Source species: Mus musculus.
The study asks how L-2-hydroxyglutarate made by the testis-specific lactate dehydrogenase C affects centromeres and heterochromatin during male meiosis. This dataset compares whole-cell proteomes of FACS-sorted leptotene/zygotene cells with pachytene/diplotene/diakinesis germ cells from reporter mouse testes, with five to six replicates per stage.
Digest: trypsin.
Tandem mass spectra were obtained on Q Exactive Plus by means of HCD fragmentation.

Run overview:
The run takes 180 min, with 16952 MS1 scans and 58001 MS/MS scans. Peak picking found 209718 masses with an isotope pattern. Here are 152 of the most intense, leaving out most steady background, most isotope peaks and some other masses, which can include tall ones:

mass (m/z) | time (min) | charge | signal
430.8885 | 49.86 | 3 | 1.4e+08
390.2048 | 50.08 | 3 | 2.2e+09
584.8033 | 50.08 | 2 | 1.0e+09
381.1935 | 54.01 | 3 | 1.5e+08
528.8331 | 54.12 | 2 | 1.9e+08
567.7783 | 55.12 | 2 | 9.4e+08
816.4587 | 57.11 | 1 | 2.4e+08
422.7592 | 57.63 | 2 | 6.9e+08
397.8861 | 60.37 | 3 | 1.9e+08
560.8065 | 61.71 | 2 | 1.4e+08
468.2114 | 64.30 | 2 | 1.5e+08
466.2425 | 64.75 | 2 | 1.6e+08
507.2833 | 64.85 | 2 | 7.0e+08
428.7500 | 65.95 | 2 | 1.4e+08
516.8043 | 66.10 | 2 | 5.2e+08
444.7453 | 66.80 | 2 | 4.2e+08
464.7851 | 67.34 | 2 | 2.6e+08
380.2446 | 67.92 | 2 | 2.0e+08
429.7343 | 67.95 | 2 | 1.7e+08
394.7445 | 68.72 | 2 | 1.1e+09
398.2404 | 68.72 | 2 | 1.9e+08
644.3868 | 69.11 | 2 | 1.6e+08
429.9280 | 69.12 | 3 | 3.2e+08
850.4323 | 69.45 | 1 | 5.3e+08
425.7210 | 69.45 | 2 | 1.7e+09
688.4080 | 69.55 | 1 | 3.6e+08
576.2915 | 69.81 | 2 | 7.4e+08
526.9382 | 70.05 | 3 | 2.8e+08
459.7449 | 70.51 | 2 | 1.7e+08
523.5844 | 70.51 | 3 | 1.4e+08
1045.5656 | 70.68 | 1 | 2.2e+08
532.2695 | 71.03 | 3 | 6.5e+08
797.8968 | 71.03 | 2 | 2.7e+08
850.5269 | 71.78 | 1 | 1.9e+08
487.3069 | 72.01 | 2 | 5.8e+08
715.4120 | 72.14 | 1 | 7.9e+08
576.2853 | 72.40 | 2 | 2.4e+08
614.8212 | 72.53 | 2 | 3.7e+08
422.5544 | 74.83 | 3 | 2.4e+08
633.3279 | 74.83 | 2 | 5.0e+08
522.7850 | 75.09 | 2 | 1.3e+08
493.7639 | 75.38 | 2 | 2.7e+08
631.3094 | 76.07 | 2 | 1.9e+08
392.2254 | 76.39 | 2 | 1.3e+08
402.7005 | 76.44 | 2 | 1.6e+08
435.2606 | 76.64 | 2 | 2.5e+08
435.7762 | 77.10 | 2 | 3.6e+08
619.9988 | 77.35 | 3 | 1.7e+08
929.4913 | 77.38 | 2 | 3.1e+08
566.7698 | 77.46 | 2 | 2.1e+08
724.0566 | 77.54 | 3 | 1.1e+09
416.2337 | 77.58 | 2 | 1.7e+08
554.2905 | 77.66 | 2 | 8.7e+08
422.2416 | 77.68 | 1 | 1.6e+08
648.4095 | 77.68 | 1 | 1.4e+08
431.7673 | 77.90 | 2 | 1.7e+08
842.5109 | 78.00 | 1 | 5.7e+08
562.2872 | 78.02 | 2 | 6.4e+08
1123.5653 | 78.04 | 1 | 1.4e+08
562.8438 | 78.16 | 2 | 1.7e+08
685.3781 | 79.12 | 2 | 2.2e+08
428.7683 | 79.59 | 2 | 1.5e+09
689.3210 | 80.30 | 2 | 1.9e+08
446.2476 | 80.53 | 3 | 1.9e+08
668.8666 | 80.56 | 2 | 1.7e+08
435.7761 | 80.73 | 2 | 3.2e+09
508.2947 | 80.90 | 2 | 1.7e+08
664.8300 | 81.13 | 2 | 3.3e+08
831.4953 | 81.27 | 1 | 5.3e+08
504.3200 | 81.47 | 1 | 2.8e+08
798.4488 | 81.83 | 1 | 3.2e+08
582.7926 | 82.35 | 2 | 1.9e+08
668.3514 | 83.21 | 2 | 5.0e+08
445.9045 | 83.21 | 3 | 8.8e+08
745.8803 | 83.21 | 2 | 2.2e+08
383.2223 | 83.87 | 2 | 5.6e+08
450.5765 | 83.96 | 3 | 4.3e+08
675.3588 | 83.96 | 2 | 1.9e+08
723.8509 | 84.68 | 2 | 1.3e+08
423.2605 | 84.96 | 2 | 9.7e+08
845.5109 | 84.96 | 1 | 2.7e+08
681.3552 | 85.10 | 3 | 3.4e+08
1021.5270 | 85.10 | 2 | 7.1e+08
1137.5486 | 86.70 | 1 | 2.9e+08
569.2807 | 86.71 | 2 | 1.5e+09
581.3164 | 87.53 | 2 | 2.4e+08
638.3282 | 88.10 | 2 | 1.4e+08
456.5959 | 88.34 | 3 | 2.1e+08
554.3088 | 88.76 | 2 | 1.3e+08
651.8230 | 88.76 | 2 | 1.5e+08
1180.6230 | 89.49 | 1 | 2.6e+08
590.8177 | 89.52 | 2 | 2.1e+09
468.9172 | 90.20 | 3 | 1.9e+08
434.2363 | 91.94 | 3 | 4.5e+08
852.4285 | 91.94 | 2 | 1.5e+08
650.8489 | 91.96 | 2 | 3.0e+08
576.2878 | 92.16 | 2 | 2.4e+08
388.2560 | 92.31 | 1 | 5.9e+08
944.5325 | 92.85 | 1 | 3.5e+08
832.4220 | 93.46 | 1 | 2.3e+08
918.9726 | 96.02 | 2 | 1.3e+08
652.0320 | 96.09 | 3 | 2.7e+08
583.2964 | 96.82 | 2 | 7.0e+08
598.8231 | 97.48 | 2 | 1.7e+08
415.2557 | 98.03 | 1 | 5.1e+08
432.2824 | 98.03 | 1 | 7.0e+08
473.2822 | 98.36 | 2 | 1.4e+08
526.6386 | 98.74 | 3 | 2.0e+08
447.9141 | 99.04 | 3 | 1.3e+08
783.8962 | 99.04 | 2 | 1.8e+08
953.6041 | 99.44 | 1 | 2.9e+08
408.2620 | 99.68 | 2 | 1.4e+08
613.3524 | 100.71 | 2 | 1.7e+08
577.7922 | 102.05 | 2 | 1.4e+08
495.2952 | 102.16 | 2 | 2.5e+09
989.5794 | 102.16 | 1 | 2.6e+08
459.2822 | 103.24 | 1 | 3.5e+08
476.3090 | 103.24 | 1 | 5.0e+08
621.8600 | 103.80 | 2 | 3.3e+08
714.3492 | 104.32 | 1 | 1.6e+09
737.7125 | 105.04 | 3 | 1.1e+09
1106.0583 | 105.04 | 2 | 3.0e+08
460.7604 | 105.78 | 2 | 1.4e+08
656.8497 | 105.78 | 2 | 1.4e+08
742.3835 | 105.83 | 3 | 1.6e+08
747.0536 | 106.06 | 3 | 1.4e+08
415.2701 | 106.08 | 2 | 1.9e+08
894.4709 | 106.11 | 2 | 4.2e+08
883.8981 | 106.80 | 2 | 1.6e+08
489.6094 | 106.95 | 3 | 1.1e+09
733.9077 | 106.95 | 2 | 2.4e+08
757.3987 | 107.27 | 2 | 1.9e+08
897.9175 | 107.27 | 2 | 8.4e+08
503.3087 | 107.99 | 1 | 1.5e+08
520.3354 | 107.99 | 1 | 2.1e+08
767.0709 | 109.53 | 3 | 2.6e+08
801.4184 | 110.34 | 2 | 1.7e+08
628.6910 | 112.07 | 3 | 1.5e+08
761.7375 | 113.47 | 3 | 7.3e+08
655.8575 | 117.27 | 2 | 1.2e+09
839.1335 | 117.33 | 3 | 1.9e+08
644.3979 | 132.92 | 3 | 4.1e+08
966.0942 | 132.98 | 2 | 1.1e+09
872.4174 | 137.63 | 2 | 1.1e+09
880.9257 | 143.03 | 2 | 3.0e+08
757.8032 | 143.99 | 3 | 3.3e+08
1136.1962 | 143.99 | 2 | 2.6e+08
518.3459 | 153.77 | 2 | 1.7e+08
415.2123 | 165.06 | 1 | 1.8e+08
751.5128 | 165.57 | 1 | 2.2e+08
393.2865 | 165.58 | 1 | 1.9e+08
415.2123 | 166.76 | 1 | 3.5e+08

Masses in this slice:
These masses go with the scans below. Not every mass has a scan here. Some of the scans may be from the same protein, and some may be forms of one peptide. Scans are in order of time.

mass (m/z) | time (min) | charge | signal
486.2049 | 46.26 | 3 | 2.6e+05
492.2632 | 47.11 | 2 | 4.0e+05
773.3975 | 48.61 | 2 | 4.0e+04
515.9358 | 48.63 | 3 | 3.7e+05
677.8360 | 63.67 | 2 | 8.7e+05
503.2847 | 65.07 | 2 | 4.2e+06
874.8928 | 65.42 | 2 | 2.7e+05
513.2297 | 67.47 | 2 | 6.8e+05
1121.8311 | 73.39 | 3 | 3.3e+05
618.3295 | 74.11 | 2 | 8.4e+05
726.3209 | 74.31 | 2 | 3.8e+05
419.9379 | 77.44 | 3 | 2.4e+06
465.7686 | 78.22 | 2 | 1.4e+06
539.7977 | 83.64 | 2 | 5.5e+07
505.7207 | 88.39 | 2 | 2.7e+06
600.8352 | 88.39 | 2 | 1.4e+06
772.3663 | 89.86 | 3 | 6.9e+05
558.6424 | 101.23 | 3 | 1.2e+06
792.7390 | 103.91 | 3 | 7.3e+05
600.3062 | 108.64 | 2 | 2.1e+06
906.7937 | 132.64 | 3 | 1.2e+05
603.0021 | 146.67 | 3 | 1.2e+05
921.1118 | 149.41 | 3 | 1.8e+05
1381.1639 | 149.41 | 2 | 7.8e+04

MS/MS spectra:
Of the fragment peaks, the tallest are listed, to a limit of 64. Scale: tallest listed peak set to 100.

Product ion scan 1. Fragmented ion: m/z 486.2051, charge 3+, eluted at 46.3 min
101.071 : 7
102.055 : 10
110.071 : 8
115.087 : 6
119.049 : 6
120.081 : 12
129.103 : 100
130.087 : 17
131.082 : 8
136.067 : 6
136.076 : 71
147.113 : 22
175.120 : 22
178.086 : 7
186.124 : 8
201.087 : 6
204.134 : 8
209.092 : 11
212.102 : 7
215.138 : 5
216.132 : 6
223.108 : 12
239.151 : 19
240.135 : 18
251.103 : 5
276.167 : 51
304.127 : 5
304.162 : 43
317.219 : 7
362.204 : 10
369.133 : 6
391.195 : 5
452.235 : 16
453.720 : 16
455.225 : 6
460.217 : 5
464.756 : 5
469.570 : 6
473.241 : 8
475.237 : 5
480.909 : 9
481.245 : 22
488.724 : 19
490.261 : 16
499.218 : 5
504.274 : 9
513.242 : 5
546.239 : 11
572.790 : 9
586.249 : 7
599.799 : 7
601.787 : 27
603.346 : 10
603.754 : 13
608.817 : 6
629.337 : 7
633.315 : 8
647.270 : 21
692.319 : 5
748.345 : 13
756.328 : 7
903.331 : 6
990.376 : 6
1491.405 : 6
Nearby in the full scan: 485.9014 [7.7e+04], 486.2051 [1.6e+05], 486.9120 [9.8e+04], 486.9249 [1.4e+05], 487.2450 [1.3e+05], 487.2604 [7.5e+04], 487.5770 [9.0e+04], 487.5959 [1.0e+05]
Interpreted peaks:
136.076,imm(Y)
304.162,y2
175.120,y1
647.270,y11^2+
488.724,y8^2+
603.754,y10^2+
223.108,a2
546.239,y9^2+
102.055,imm(E)
251.103,b2
460.217,y7^2+
First choice: YSDDGNRETDER - 99%
Source protein: RAB11-binding protein RELCH (Relch, Q148V7)

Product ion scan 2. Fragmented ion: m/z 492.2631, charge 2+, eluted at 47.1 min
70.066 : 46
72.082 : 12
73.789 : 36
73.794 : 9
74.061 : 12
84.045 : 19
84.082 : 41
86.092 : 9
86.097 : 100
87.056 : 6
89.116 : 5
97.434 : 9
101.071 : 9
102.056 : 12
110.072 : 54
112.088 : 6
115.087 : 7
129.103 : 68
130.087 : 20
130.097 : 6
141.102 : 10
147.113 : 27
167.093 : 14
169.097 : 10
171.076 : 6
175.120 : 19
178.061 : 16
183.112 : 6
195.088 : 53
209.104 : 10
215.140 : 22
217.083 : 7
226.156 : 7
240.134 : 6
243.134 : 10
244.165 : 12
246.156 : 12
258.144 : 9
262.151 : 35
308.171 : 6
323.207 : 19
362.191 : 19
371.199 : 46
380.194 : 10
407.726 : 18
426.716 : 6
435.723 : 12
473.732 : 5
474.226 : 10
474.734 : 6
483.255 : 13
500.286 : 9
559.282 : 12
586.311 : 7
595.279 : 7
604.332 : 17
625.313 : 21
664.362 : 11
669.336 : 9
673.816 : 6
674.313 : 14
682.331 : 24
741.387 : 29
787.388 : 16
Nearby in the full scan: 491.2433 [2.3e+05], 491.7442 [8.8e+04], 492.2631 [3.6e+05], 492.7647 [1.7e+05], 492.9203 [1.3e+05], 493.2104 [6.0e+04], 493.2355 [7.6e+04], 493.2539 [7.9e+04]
Interpreted peaks:
86.097,imm(L/I)
371.199,y7^2+
70.066,imm(P)
262.151,y2
741.387,y7
215.140,a2
625.313,b6
175.120,y1
362.191,y7-H2O^2+
84.045,imm(E-H2O)
483.255,precursor-H2O^2+
102.056,imm(E)
435.723,y8^2+
474.226,y4
243.134,b2
112.088,imm(R-NH3)
426.716,y8-H2O^2+
First choice: LEGLPDPSR - 65%; alternatively LEHLTENK - 15%
Source protein: Nicolin-1 (Nicn1, Q9CQM0), if the peptide is right

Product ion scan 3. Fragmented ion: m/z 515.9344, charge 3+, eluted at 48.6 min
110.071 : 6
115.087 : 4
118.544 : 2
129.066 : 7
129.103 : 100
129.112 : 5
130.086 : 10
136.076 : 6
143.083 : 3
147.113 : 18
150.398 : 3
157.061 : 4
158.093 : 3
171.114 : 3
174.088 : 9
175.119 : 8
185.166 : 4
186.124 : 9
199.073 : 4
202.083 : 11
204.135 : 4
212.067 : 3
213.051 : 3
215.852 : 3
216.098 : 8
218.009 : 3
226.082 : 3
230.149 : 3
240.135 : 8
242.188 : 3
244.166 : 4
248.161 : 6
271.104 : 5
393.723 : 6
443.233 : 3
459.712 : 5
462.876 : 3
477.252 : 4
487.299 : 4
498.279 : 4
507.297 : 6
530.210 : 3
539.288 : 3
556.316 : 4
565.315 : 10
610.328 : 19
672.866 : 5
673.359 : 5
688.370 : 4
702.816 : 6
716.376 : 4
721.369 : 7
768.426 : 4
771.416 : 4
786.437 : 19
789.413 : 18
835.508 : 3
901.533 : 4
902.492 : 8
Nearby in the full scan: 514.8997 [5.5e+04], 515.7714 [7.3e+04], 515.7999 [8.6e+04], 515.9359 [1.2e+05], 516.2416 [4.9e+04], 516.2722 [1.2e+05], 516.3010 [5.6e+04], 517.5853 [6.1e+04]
Interpreted peaks:
129.103,y1-H2O
786.437,y8
147.113,y1
202.083,b2
130.086,y1-NH3
565.315,y12^2+
174.088,a2
216.098,internal TGG
393.723,y8^2+
248.161,y2
672.866,y14^2+
271.104,b3-H2O
716.376,y15^2+
768.426,y8-H2O
556.316,y12-H2O^2+
230.149,y2-H2O
539.288,internal PGSSPI
First choice: NSSQTGGKPGSSPITK - 90%
Source protein: Mediator of RNA polymerase II transcription subunit 1 (Med1, Q925J9)

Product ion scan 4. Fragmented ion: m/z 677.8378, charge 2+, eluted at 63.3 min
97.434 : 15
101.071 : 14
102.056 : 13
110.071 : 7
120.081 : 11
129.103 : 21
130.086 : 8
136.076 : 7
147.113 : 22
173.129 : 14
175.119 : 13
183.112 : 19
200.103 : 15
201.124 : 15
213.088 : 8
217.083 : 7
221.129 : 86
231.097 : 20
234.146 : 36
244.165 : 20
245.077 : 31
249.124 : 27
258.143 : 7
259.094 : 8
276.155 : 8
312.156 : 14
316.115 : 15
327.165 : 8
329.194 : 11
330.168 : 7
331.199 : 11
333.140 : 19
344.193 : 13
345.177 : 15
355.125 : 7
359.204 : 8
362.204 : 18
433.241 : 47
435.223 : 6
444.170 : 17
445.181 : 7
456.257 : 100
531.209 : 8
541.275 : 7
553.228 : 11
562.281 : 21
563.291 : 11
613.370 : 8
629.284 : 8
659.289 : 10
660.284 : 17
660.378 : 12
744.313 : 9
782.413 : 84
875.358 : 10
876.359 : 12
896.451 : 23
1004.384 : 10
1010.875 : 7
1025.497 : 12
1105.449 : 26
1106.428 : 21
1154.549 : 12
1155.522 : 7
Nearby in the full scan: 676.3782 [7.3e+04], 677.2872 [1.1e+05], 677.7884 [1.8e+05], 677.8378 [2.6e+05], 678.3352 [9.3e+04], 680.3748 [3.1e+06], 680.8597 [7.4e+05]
Interpreted peaks:
456.257,y4
782.413,y7
896.451,y8
183.112,b2-H2O
201.124,b2
312.156,b3-H2O
101.071,imm(Q)
173.129,a2
175.119,y1
102.056,imm(E)
1154.549,y10
1025.497,y9
327.165,internal PTQ
359.204,y3
330.168,b3
First choice: VTEENPTQPPSR - 99%
Source protein: Protein disulfide isomerase Creld2 (Creld2, Q9CYA0)

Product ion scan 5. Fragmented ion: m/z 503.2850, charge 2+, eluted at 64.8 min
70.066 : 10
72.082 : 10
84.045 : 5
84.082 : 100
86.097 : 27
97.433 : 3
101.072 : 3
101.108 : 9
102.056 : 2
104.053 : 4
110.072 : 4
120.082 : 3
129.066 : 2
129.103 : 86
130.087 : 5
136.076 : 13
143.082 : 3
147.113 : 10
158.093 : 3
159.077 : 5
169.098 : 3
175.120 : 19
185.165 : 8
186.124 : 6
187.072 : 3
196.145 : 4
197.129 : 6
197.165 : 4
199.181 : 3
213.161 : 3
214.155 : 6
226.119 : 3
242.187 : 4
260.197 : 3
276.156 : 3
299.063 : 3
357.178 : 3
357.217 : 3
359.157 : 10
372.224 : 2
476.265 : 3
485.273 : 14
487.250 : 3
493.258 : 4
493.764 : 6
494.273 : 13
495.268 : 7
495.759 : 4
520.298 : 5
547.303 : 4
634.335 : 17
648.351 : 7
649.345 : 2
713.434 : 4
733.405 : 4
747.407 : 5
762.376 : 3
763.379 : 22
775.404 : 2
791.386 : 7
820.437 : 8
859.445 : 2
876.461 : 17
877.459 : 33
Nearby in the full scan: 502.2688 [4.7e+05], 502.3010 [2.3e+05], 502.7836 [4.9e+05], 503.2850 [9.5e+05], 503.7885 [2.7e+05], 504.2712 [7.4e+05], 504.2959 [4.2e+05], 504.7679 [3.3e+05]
Interpreted peaks:
84.082,imm(K-NH3)
877.459,y9
86.097,imm(L/I)
175.120,y1
634.335,y6
494.273,precursor-H2O^2+
72.082,imm(V)
101.108,a1
820.437,y8
186.124,b2
733.405,y7
104.053,imm(M)
547.303,y5
169.098,b2-NH3
158.093,y1-NH3
476.265,y4
372.224,b4
859.445,y9-H2O
First choice: KGSVSALMGR - 90%
Source protein: Cullin-4A (Cul4a, Q3TCH7)

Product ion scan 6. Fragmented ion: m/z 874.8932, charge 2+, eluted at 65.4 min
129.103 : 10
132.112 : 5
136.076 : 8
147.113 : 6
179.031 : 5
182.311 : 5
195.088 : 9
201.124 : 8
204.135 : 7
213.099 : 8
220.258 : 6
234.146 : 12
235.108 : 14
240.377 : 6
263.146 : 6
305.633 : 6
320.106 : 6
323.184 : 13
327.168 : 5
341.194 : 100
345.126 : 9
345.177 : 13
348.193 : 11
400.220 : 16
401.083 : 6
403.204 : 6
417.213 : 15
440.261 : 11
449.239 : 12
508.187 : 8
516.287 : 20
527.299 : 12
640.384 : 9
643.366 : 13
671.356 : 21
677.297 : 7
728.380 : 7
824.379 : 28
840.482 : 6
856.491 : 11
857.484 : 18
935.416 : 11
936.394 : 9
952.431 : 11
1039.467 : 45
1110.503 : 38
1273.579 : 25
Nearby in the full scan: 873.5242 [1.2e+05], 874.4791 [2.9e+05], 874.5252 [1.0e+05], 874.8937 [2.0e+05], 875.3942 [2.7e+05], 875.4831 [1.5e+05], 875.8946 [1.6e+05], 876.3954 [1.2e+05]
Interpreted peaks:
1039.467,y11
1110.503,y12
824.379,y9
1273.579,y13
345.177,b4
449.239,y4
234.146,y2
952.431,y10
935.416,y10-NH3
129.103,y1-H2O
136.076,imm(Y)
201.124,b2
147.113,y1
327.168,b4-H2O
First choice: LSGSMYASQGSSGSSQSK - 99%
Source protein: Mediator of RNA polymerase II transcription subunit 1 (Med1, Q925J9)

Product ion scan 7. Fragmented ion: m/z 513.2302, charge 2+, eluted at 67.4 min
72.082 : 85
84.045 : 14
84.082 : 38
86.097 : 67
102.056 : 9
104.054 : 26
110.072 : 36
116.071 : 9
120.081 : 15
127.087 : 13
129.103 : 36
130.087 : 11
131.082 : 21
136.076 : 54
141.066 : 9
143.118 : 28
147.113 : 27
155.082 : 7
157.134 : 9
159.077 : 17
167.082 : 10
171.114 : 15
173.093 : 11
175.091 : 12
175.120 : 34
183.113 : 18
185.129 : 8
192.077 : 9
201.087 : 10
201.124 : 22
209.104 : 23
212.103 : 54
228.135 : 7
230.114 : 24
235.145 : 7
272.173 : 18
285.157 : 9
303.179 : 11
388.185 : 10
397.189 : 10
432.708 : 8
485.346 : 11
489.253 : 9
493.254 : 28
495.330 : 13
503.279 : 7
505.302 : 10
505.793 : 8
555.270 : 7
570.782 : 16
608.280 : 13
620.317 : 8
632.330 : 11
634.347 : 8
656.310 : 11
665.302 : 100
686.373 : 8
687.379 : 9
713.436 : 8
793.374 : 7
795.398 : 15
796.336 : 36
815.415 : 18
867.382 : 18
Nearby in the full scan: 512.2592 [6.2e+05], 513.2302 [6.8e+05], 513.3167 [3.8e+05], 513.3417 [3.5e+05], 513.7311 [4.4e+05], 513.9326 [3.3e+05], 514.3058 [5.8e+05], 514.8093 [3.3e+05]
Interpreted peaks:
665.302,y6
212.103,b3-H2O
796.336,y7
175.120,y1
493.254,y4
104.054,imm(M)
230.114,b3
131.082,a2
867.382,y8
159.077,b2
120.081,imm(F)
608.280,y5
141.066,b2-H2O
First choice: ASAMGDGNFR - 99%
Source protein: C2 domain-containing protein 5 (C2cd5, Q7TPS5)

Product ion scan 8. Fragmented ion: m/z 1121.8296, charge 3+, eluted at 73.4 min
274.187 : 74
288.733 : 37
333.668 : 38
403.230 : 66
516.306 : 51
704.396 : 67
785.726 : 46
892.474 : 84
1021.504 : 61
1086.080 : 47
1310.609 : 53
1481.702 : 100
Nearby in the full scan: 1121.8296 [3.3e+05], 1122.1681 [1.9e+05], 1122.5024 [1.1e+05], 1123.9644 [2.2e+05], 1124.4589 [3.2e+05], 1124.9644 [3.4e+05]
Interpreted peaks:
1481.702,y14
892.474,y8
274.187,y2
704.396,y6
403.230,y3
1021.504,y9
516.306,y4
First choice: SDNESKNDTVSSNSSNNTGNSTTETSSTLEVR selected as M+1 - 20%; alternatively SDNESKNDTVSSNSSN(deam)NTGNSTTETSSTLEVR - 10%; alternatively SDNESKNDTVSSN(deam)SSNNTGNSTTETSSTLEVR - 10%; alternatively SDNESKN(deam)DTVSSNSSNNTGNSTTETSSTLEVR - 10%
Source protein: Spermatid perinuclear RNA-binding protein (Strbp, Q91WM1), if the peptide is right

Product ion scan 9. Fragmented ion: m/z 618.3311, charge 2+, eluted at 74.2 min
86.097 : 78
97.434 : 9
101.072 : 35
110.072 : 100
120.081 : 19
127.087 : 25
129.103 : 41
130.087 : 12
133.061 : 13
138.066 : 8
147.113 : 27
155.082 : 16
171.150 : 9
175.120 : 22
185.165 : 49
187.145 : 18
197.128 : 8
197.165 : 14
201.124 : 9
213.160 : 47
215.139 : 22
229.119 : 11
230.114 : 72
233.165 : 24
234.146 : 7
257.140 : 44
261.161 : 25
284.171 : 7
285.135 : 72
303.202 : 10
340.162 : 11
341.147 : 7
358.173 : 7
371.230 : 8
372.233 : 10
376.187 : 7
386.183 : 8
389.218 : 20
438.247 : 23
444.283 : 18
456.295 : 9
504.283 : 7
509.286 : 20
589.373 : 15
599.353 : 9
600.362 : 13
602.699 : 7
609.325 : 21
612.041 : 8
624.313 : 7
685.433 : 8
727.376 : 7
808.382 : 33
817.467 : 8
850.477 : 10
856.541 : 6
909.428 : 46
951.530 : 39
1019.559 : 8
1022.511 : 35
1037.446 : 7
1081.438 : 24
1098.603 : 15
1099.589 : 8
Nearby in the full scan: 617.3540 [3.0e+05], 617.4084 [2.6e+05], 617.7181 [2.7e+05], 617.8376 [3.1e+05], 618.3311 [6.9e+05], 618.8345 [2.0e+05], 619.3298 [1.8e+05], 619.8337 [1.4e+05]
Interpreted peaks:
110.072,imm(H)
86.097,imm(L/I)
285.135,b2
257.140,a2
129.103,y1-H2O
951.530,y9
147.113,y1
438.247,y4
609.325,precursor-H2O^2+
509.286,y5
120.081,imm(F)
1098.603,y10
130.087,y1-NH3
850.477,y8
386.183,b3
624.313,y6
341.147,internal DAPG
284.171,y2
727.376,b6
First choice: HFTILDAPGHK - 99%
Source protein: Eukaryotic peptide chain release factor GTP-binding subunit ERF3A (Gspt1, Q8R050) (or a close relative)

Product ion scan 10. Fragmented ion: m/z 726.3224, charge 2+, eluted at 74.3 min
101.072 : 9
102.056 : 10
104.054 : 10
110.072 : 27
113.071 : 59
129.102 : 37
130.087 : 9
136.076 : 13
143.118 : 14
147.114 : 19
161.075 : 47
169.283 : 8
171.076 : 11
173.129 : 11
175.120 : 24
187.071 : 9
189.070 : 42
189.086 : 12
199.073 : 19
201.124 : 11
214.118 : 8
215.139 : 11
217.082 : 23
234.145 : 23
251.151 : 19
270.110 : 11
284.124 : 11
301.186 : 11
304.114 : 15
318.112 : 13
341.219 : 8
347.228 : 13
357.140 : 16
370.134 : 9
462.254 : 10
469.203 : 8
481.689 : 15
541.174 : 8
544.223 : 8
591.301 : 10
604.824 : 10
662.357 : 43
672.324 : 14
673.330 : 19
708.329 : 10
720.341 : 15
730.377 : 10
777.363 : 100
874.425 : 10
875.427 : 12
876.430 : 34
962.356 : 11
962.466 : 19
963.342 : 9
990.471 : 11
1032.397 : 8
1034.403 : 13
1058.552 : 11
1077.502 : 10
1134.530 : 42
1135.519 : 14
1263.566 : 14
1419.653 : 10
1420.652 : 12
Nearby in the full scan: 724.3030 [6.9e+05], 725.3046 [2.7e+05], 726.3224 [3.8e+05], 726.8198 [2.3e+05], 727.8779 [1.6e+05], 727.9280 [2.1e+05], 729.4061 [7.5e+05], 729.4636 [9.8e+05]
Interpreted peaks:
777.363,y7
161.075,a2
189.070,b2
1134.530,y11
129.102,y1-H2O
876.430,y8
234.145,y2
147.114,y1
720.341,y6
1263.566,y12
318.112,b3
347.228,y3
990.471,y9
102.056,imm(E)
462.254,y4
104.054,imm(M)
591.301,y5
1077.502,y10
130.087,y1-NH3
First choice: GMEGSNVGEEDISK - 99%
Source protein: Clusterin-associated protein 1 (Cluap1, Q8R3P7)

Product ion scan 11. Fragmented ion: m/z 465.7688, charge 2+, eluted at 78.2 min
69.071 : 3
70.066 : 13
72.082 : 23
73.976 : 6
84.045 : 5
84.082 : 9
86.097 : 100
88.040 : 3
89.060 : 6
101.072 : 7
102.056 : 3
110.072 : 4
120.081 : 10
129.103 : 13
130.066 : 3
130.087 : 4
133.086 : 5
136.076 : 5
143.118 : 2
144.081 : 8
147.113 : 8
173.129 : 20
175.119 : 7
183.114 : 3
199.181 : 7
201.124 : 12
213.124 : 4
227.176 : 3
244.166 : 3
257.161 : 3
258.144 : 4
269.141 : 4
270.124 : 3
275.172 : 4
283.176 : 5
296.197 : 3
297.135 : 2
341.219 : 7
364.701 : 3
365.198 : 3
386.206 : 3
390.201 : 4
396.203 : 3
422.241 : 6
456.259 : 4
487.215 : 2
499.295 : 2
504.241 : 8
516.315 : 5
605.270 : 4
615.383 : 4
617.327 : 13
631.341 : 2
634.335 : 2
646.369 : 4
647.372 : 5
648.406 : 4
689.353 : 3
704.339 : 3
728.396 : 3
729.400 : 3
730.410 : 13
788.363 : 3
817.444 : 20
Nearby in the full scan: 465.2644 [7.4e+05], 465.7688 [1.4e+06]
Interpreted peaks:
86.097,imm(L/I)
173.129,a2
817.444,y7
129.103,y1-H2O
617.327,y5
730.410,y6
201.124,b2
84.082,imm(K-NH3)
504.241,y4
147.113,y1
199.181,internal LL-CO
341.219,internal LLN
84.045,imm(E-H2O)
130.087,y1-NH3
258.144,y2-H2O
390.201,y3
296.197,b3-H2O
227.176,internal LL
183.114,b2-H2O
102.056,imm(E)
487.215,y4-NH3
First choice: ISLLNNEK - 99%
Source protein: RAB11-binding protein RELCH (Relch, Q148V7)

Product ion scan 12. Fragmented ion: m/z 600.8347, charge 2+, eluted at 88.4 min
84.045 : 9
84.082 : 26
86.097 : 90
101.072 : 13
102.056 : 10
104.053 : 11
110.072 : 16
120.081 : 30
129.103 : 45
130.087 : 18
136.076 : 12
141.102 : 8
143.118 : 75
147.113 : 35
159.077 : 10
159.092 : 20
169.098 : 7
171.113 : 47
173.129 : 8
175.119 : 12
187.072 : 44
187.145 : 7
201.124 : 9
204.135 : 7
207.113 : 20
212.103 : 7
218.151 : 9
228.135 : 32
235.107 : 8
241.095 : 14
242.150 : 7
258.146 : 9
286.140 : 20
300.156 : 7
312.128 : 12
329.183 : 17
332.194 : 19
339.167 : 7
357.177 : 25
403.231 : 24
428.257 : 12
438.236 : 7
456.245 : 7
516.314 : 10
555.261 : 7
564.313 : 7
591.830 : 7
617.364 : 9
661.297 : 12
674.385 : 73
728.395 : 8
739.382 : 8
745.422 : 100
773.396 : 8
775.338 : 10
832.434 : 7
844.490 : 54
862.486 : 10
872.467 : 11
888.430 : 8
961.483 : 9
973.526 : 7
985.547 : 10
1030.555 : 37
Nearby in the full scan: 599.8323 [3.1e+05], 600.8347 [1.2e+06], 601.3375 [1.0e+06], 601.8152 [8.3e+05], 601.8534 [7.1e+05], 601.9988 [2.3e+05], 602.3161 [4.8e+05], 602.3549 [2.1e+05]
Interpreted peaks:
745.422,y8
86.097,imm(L/I)
143.118,a2
674.385,y7
844.490,y9
171.113,b2
129.103,y1-H2O
187.072,internal GE
1030.555,y11
147.113,y1
228.135,b3
84.082,imm(K-NH3)
357.177,b4
403.231,y4
286.140,internal GEV
332.194,y3
130.087,y1-NH3
329.183,y7-NH3^2+
101.072,imm(Q)
102.056,imm(E)
159.077,internal GT
516.314,y5
617.364,y6
84.045,imm(E-H2O)
258.146,y2-NH3
728.395,y8-NH3
242.150,internal IAG
438.236,b5-H2O
591.830,precursor-H2O^2+
339.167,b4-H2O
973.526,y10
456.245,b5
300.156,internal LGE
First choice: GLGEVAGTIAGQK - 99%
Source protein: N(6)-adenosine-methyltransferase catalytic subunit METTL3 (Mettl3, Q8C3P7)

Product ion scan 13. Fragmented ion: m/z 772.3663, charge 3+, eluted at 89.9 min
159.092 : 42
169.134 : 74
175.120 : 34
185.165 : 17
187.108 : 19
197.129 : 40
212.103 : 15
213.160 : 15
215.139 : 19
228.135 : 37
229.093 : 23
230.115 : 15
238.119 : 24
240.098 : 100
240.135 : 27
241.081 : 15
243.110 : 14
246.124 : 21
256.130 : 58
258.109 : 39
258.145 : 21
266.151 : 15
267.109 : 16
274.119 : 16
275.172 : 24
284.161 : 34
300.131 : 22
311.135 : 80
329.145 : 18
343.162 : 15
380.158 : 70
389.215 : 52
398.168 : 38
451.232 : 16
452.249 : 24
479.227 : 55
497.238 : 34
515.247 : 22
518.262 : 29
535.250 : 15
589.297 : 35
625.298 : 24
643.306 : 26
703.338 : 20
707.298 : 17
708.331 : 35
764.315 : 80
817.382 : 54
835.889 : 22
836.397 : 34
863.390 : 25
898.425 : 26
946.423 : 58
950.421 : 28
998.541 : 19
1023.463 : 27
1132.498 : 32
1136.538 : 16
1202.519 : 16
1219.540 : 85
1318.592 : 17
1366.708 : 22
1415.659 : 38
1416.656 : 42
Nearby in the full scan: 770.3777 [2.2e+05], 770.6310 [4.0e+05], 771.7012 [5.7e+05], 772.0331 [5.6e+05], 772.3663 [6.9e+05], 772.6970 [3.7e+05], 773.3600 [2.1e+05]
Interpreted peaks:
764.315,y8
175.120,y1
950.421,y10
1023.463,b9
863.390,y9
707.298,y7
267.109,b2
1136.538,b10
535.250,y5
First choice: EHMPSQELALTQSVGGDSSADR - 90%
Source protein: N(6)-adenosine-methyltransferase catalytic subunit METTL3 (Mettl3, Q8C3P7)
Further peaks fit a co-eluting peptide: EQASVQPGTPVSWENNAENQK/3 at m/z 771.70, with b2 258.109, y2 275.172, b3 329.145, y3 389.215, b5 515.247, y4 518.262, y5 589.297, b6 643.306, y6 703.338, y7 817.382, b9 898.425, y8 946.423, y10 1219.540, y12 1415.659

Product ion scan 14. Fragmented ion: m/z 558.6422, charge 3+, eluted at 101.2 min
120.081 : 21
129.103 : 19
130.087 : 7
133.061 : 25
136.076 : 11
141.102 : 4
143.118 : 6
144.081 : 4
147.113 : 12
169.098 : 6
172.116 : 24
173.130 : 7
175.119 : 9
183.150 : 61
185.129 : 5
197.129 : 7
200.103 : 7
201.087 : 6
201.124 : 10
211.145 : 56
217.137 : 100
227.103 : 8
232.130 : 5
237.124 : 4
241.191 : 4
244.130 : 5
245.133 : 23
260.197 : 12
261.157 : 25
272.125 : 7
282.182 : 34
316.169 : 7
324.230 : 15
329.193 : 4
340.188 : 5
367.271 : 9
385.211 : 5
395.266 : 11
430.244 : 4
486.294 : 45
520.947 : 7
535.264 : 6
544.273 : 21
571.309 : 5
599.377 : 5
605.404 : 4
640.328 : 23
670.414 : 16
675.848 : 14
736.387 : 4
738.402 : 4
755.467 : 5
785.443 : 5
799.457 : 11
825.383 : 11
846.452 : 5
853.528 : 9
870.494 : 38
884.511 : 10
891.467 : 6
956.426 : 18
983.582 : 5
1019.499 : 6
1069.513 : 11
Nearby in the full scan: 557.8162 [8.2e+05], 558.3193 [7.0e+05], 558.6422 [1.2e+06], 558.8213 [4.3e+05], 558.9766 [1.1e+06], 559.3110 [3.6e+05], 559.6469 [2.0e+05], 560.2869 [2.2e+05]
Interpreted peaks:
183.150,a2
211.145,b2
282.182,internal PIA
261.157,y2
640.328,y12^2+
544.273,y5
129.103,y1-H2O
956.426,y9
324.230,b3
675.848,y13^2+
147.113,y1
1069.513,y10
825.383,y8
395.266,b4
367.271,a4
130.087,y1-NH3
520.947,y15^3+
535.264,y10^2+
244.130,y2-NH3
605.404,b6
First choice: LPIAPLIMGSHPADNK - 99%
Source protein: Mediator of RNA polymerase II transcription subunit 1 (Med1, Q925J9)

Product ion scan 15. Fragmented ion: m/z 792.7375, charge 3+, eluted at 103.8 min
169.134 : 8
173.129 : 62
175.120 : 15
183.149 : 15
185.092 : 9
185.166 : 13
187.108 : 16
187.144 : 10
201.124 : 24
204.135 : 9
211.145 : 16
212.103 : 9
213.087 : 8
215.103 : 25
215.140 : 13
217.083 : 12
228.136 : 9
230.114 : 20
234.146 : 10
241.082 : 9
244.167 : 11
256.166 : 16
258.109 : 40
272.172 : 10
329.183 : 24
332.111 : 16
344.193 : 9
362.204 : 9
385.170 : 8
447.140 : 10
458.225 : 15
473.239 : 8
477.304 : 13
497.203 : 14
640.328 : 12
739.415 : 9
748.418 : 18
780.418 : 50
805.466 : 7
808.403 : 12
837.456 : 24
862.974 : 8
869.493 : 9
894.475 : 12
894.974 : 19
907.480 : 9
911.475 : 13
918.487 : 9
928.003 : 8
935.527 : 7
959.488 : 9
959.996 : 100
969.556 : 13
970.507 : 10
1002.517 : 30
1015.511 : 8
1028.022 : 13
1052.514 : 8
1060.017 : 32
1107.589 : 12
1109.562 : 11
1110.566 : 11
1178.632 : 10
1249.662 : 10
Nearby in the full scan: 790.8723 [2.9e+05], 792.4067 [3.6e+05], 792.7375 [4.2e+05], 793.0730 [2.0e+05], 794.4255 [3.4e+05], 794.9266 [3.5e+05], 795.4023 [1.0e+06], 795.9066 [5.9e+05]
Interpreted peaks:
959.996,y19^2+
173.129,a2
329.183,b3
201.124,b2
230.114,internal AAS
332.111,internal SED
256.166,internal IAA
458.225,b4
477.304,y4
911.475,y18^2+
1107.589,y10
808.403,y7
1249.662,y12
1178.632,y11
212.103,internal AAS-H2O
907.480,y8
1015.511,y20-H2O^2+
First choice: TVQEPPGSMSIAASLVSEDTKTK - 90%
Source protein: RAB11-binding protein RELCH (Relch, Q148V7)

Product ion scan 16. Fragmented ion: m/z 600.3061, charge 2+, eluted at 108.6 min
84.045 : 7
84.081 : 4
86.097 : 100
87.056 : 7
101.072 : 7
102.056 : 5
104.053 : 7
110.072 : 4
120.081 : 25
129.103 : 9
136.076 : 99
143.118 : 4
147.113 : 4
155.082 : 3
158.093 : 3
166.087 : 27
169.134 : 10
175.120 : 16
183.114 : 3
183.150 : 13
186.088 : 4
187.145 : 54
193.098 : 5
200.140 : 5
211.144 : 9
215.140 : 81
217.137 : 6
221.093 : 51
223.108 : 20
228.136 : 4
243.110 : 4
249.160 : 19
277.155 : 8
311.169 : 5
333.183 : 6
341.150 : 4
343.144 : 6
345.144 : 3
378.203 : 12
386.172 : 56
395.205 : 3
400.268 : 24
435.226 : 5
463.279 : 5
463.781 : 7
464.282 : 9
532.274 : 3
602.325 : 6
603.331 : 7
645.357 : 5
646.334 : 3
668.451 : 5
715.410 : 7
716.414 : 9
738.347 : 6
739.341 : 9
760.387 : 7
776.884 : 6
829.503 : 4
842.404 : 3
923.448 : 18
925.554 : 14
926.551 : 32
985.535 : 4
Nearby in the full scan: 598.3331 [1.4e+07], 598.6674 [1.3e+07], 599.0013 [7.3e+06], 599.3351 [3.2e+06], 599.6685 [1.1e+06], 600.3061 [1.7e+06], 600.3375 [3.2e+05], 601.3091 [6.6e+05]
Interpreted peaks:
86.097,imm(L/I)
136.076,imm(Y)
249.160,a2
923.448,y7
175.120,y1
277.155,b2
84.045,imm(E-H2O)
760.387,y6
645.357,y5
102.056,imm(E)
532.274,y4
158.093,y1-NH3
First choice: LYYDILEDR - 99%
Source protein: SHC SH2 domain-binding protein 1 (Shcbp1, Q9Z179)

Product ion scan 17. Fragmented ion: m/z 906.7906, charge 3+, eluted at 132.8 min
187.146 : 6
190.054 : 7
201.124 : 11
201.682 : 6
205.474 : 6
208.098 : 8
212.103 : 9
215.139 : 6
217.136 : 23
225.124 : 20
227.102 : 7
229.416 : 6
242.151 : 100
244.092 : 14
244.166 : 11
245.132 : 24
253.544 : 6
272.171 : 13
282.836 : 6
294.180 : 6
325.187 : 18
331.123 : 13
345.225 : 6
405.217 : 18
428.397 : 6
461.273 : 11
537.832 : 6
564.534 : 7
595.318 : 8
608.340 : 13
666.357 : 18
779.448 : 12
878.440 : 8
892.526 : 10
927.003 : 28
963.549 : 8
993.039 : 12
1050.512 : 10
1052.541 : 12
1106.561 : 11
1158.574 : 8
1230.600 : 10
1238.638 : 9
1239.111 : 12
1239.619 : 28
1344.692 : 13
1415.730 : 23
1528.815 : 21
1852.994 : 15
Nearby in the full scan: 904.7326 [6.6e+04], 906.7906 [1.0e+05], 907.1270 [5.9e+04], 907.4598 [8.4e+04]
Interpreted peaks:
242.151,b2
1239.619,y22^2+ iso1
927.003,y17^2+
1415.730,y13
1528.815,y14
225.124,b2-NH3
325.187,internal PNL
666.357,y6
405.217,b3
1852.994,y17
244.092,internal QD
331.123,internal SQD
1344.692,y12
1239.111,y22^2+
779.448,y7
1230.600,y22-NH3^2+
892.526,y8
212.103,internal PN
595.318,y5
345.225,y3
First choice: LQYSQDMPNLLADEHALIASYVAR - 99%
Source protein: Dystrobrevin beta (Dtnb, O70585)

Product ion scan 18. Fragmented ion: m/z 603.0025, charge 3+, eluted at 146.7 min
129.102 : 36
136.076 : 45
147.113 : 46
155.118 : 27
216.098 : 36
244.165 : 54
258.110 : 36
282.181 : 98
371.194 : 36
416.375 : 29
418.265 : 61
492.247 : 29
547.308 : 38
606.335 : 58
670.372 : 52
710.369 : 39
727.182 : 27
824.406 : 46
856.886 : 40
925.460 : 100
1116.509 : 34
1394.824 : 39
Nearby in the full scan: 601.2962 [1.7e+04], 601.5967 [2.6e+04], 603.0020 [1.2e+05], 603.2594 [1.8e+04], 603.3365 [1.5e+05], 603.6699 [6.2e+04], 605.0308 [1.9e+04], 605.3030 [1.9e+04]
Interpreted peaks:
925.460,y8
282.181,b3-H2O
418.265,y4
670.372,b6
824.406,y7
147.113,y1
136.076,imm(Y)
710.369,y6
547.308,y5
371.194,internal IQE
216.098,internal TN
129.102,y1-H2O
258.110,internal QE
First choice: VSIIQELVTNYEASLK - 90%
Source protein: N-alpha-acetyltransferase 16, NatA auxiliary subunit (Naa16, Q9DBB4)

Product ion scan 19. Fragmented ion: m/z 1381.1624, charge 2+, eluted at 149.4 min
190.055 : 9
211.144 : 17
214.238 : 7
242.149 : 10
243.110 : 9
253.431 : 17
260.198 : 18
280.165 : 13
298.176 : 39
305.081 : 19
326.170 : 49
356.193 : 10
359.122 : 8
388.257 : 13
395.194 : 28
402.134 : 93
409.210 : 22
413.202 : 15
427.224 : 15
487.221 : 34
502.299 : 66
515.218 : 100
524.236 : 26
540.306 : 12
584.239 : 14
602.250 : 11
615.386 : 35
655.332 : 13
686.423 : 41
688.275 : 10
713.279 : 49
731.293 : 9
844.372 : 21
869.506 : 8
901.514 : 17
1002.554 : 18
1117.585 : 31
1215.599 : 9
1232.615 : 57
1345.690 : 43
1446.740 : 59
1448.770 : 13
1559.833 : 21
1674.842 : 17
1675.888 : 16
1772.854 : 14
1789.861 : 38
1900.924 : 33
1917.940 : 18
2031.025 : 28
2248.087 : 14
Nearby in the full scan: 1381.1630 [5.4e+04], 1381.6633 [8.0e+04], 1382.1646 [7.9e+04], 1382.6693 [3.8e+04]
Interpreted peaks:
515.218,b4
402.134,b3
502.299,y4
1446.740,y13
1232.615,y11
713.279,b6-H2O
326.170,internal DPL
1345.690,y12
686.423,y6
298.176,internal PLS
615.386,y5
487.221,a4
1900.924,y17-NH3
1117.585,y10
2031.025,y18
844.372,b7
1559.833,y14
305.081,b2
260.198,y2
1917.940,y17
1002.554,y9
1674.842,y15
211.144,internal PL
901.514,y8
413.202,internal DPLS
1772.854,y16-NH3
584.239,b5-H2O
280.165,internal PLS-H2O
388.257,y3
540.306,internal PLSEL
602.250,b5
242.149,internal LQ
356.193,internal LNQ
1215.599,y11-NH3
731.293,b6
243.110,internal NQ
190.055,b1
359.122,internal QDD
First choice: (ac)-M(ox)DPLSELQDDLTLDDTSQALNQLK - 99%
Source protein: Rho GTPase-activating protein 1 (Arhgap1, Q5FWK3)

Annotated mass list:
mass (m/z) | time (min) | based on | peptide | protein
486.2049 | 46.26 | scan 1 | YSDDGNRETDER | Relch
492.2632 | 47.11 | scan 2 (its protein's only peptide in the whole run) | LEGLPDPSR (uncertain) | Nicn1, if the peptide is right (rests on one peptide)
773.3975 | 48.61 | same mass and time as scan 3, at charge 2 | NSSQTGGKPGSSPITK | Med1
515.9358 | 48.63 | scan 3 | NSSQTGGKPGSSPITK | Med1
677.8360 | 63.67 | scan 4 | VTEENPTQPPSR | Creld2
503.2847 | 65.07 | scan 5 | KGSVSALMGR | Cul4a
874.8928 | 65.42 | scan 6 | LSGSMYASQGSSGSSQSK | Med1
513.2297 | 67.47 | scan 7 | ASAMGDGNFR | C2cd5
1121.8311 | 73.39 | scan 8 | SDNESKNDTVSSNSSNNTGNSTTETSSTLEVR selected as M+1 (only a guess) | Strbp, if the peptide is right
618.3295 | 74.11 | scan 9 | HFTILDAPGHK | Gspt1 (or a close relative)
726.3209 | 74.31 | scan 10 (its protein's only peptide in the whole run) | GMEGSNVGEEDISK | Cluap1 (rests on one peptide)
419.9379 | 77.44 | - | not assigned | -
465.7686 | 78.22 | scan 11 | ISLLNNEK | Relch
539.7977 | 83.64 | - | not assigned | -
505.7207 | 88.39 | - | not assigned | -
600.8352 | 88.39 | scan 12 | GLGEVAGTIAGQK | Mettl3
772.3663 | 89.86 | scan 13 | EHMPSQELALTQSVGGDSSADR | Mettl3
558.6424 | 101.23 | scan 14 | LPIAPLIMGSHPADNK | Med1
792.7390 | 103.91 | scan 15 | TVQEPPGSMSIAASLVSEDTKTK | Relch
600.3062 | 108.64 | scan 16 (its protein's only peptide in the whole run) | LYYDILEDR | Shcbp1 (rests on one peptide)
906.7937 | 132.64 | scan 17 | LQYSQDMPNLLADEHALIASYVAR | Dtnb
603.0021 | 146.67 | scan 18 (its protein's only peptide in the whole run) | VSIIQELVTNYEASLK | Naa16 (rests on one peptide)
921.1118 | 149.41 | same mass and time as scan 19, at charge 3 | (ac)-M(ox)DPLSELQDDLTLDDTSQALNQLK | Arhgap1
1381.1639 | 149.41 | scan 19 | (ac)-M(ox)DPLSELQDDLTLDDTSQALNQLK | Arhgap1

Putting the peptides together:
- Scans 1, 11 and 15: 3 peptides of RAB11-binding protein RELCH (Relch, Q148V7). These scans cover residues 192-203, 366-373 and 1171-1193 of its 1216 residues.
- Scans 3, 6 and 14: 3 peptides of Mediator of RNA polymerase II transcription subunit 1 (Med1, Q925J9). These scans cover residues 268-283 and 1129-1162 of its 1575 residues.
- Scans 12 and 13: 2 peptides of N(6)-adenosine-methyltransferase catalytic subunit METTL3 (Mettl3, Q8C3P7). These scans cover residues 165-177 and 346-367 of its 580 residues.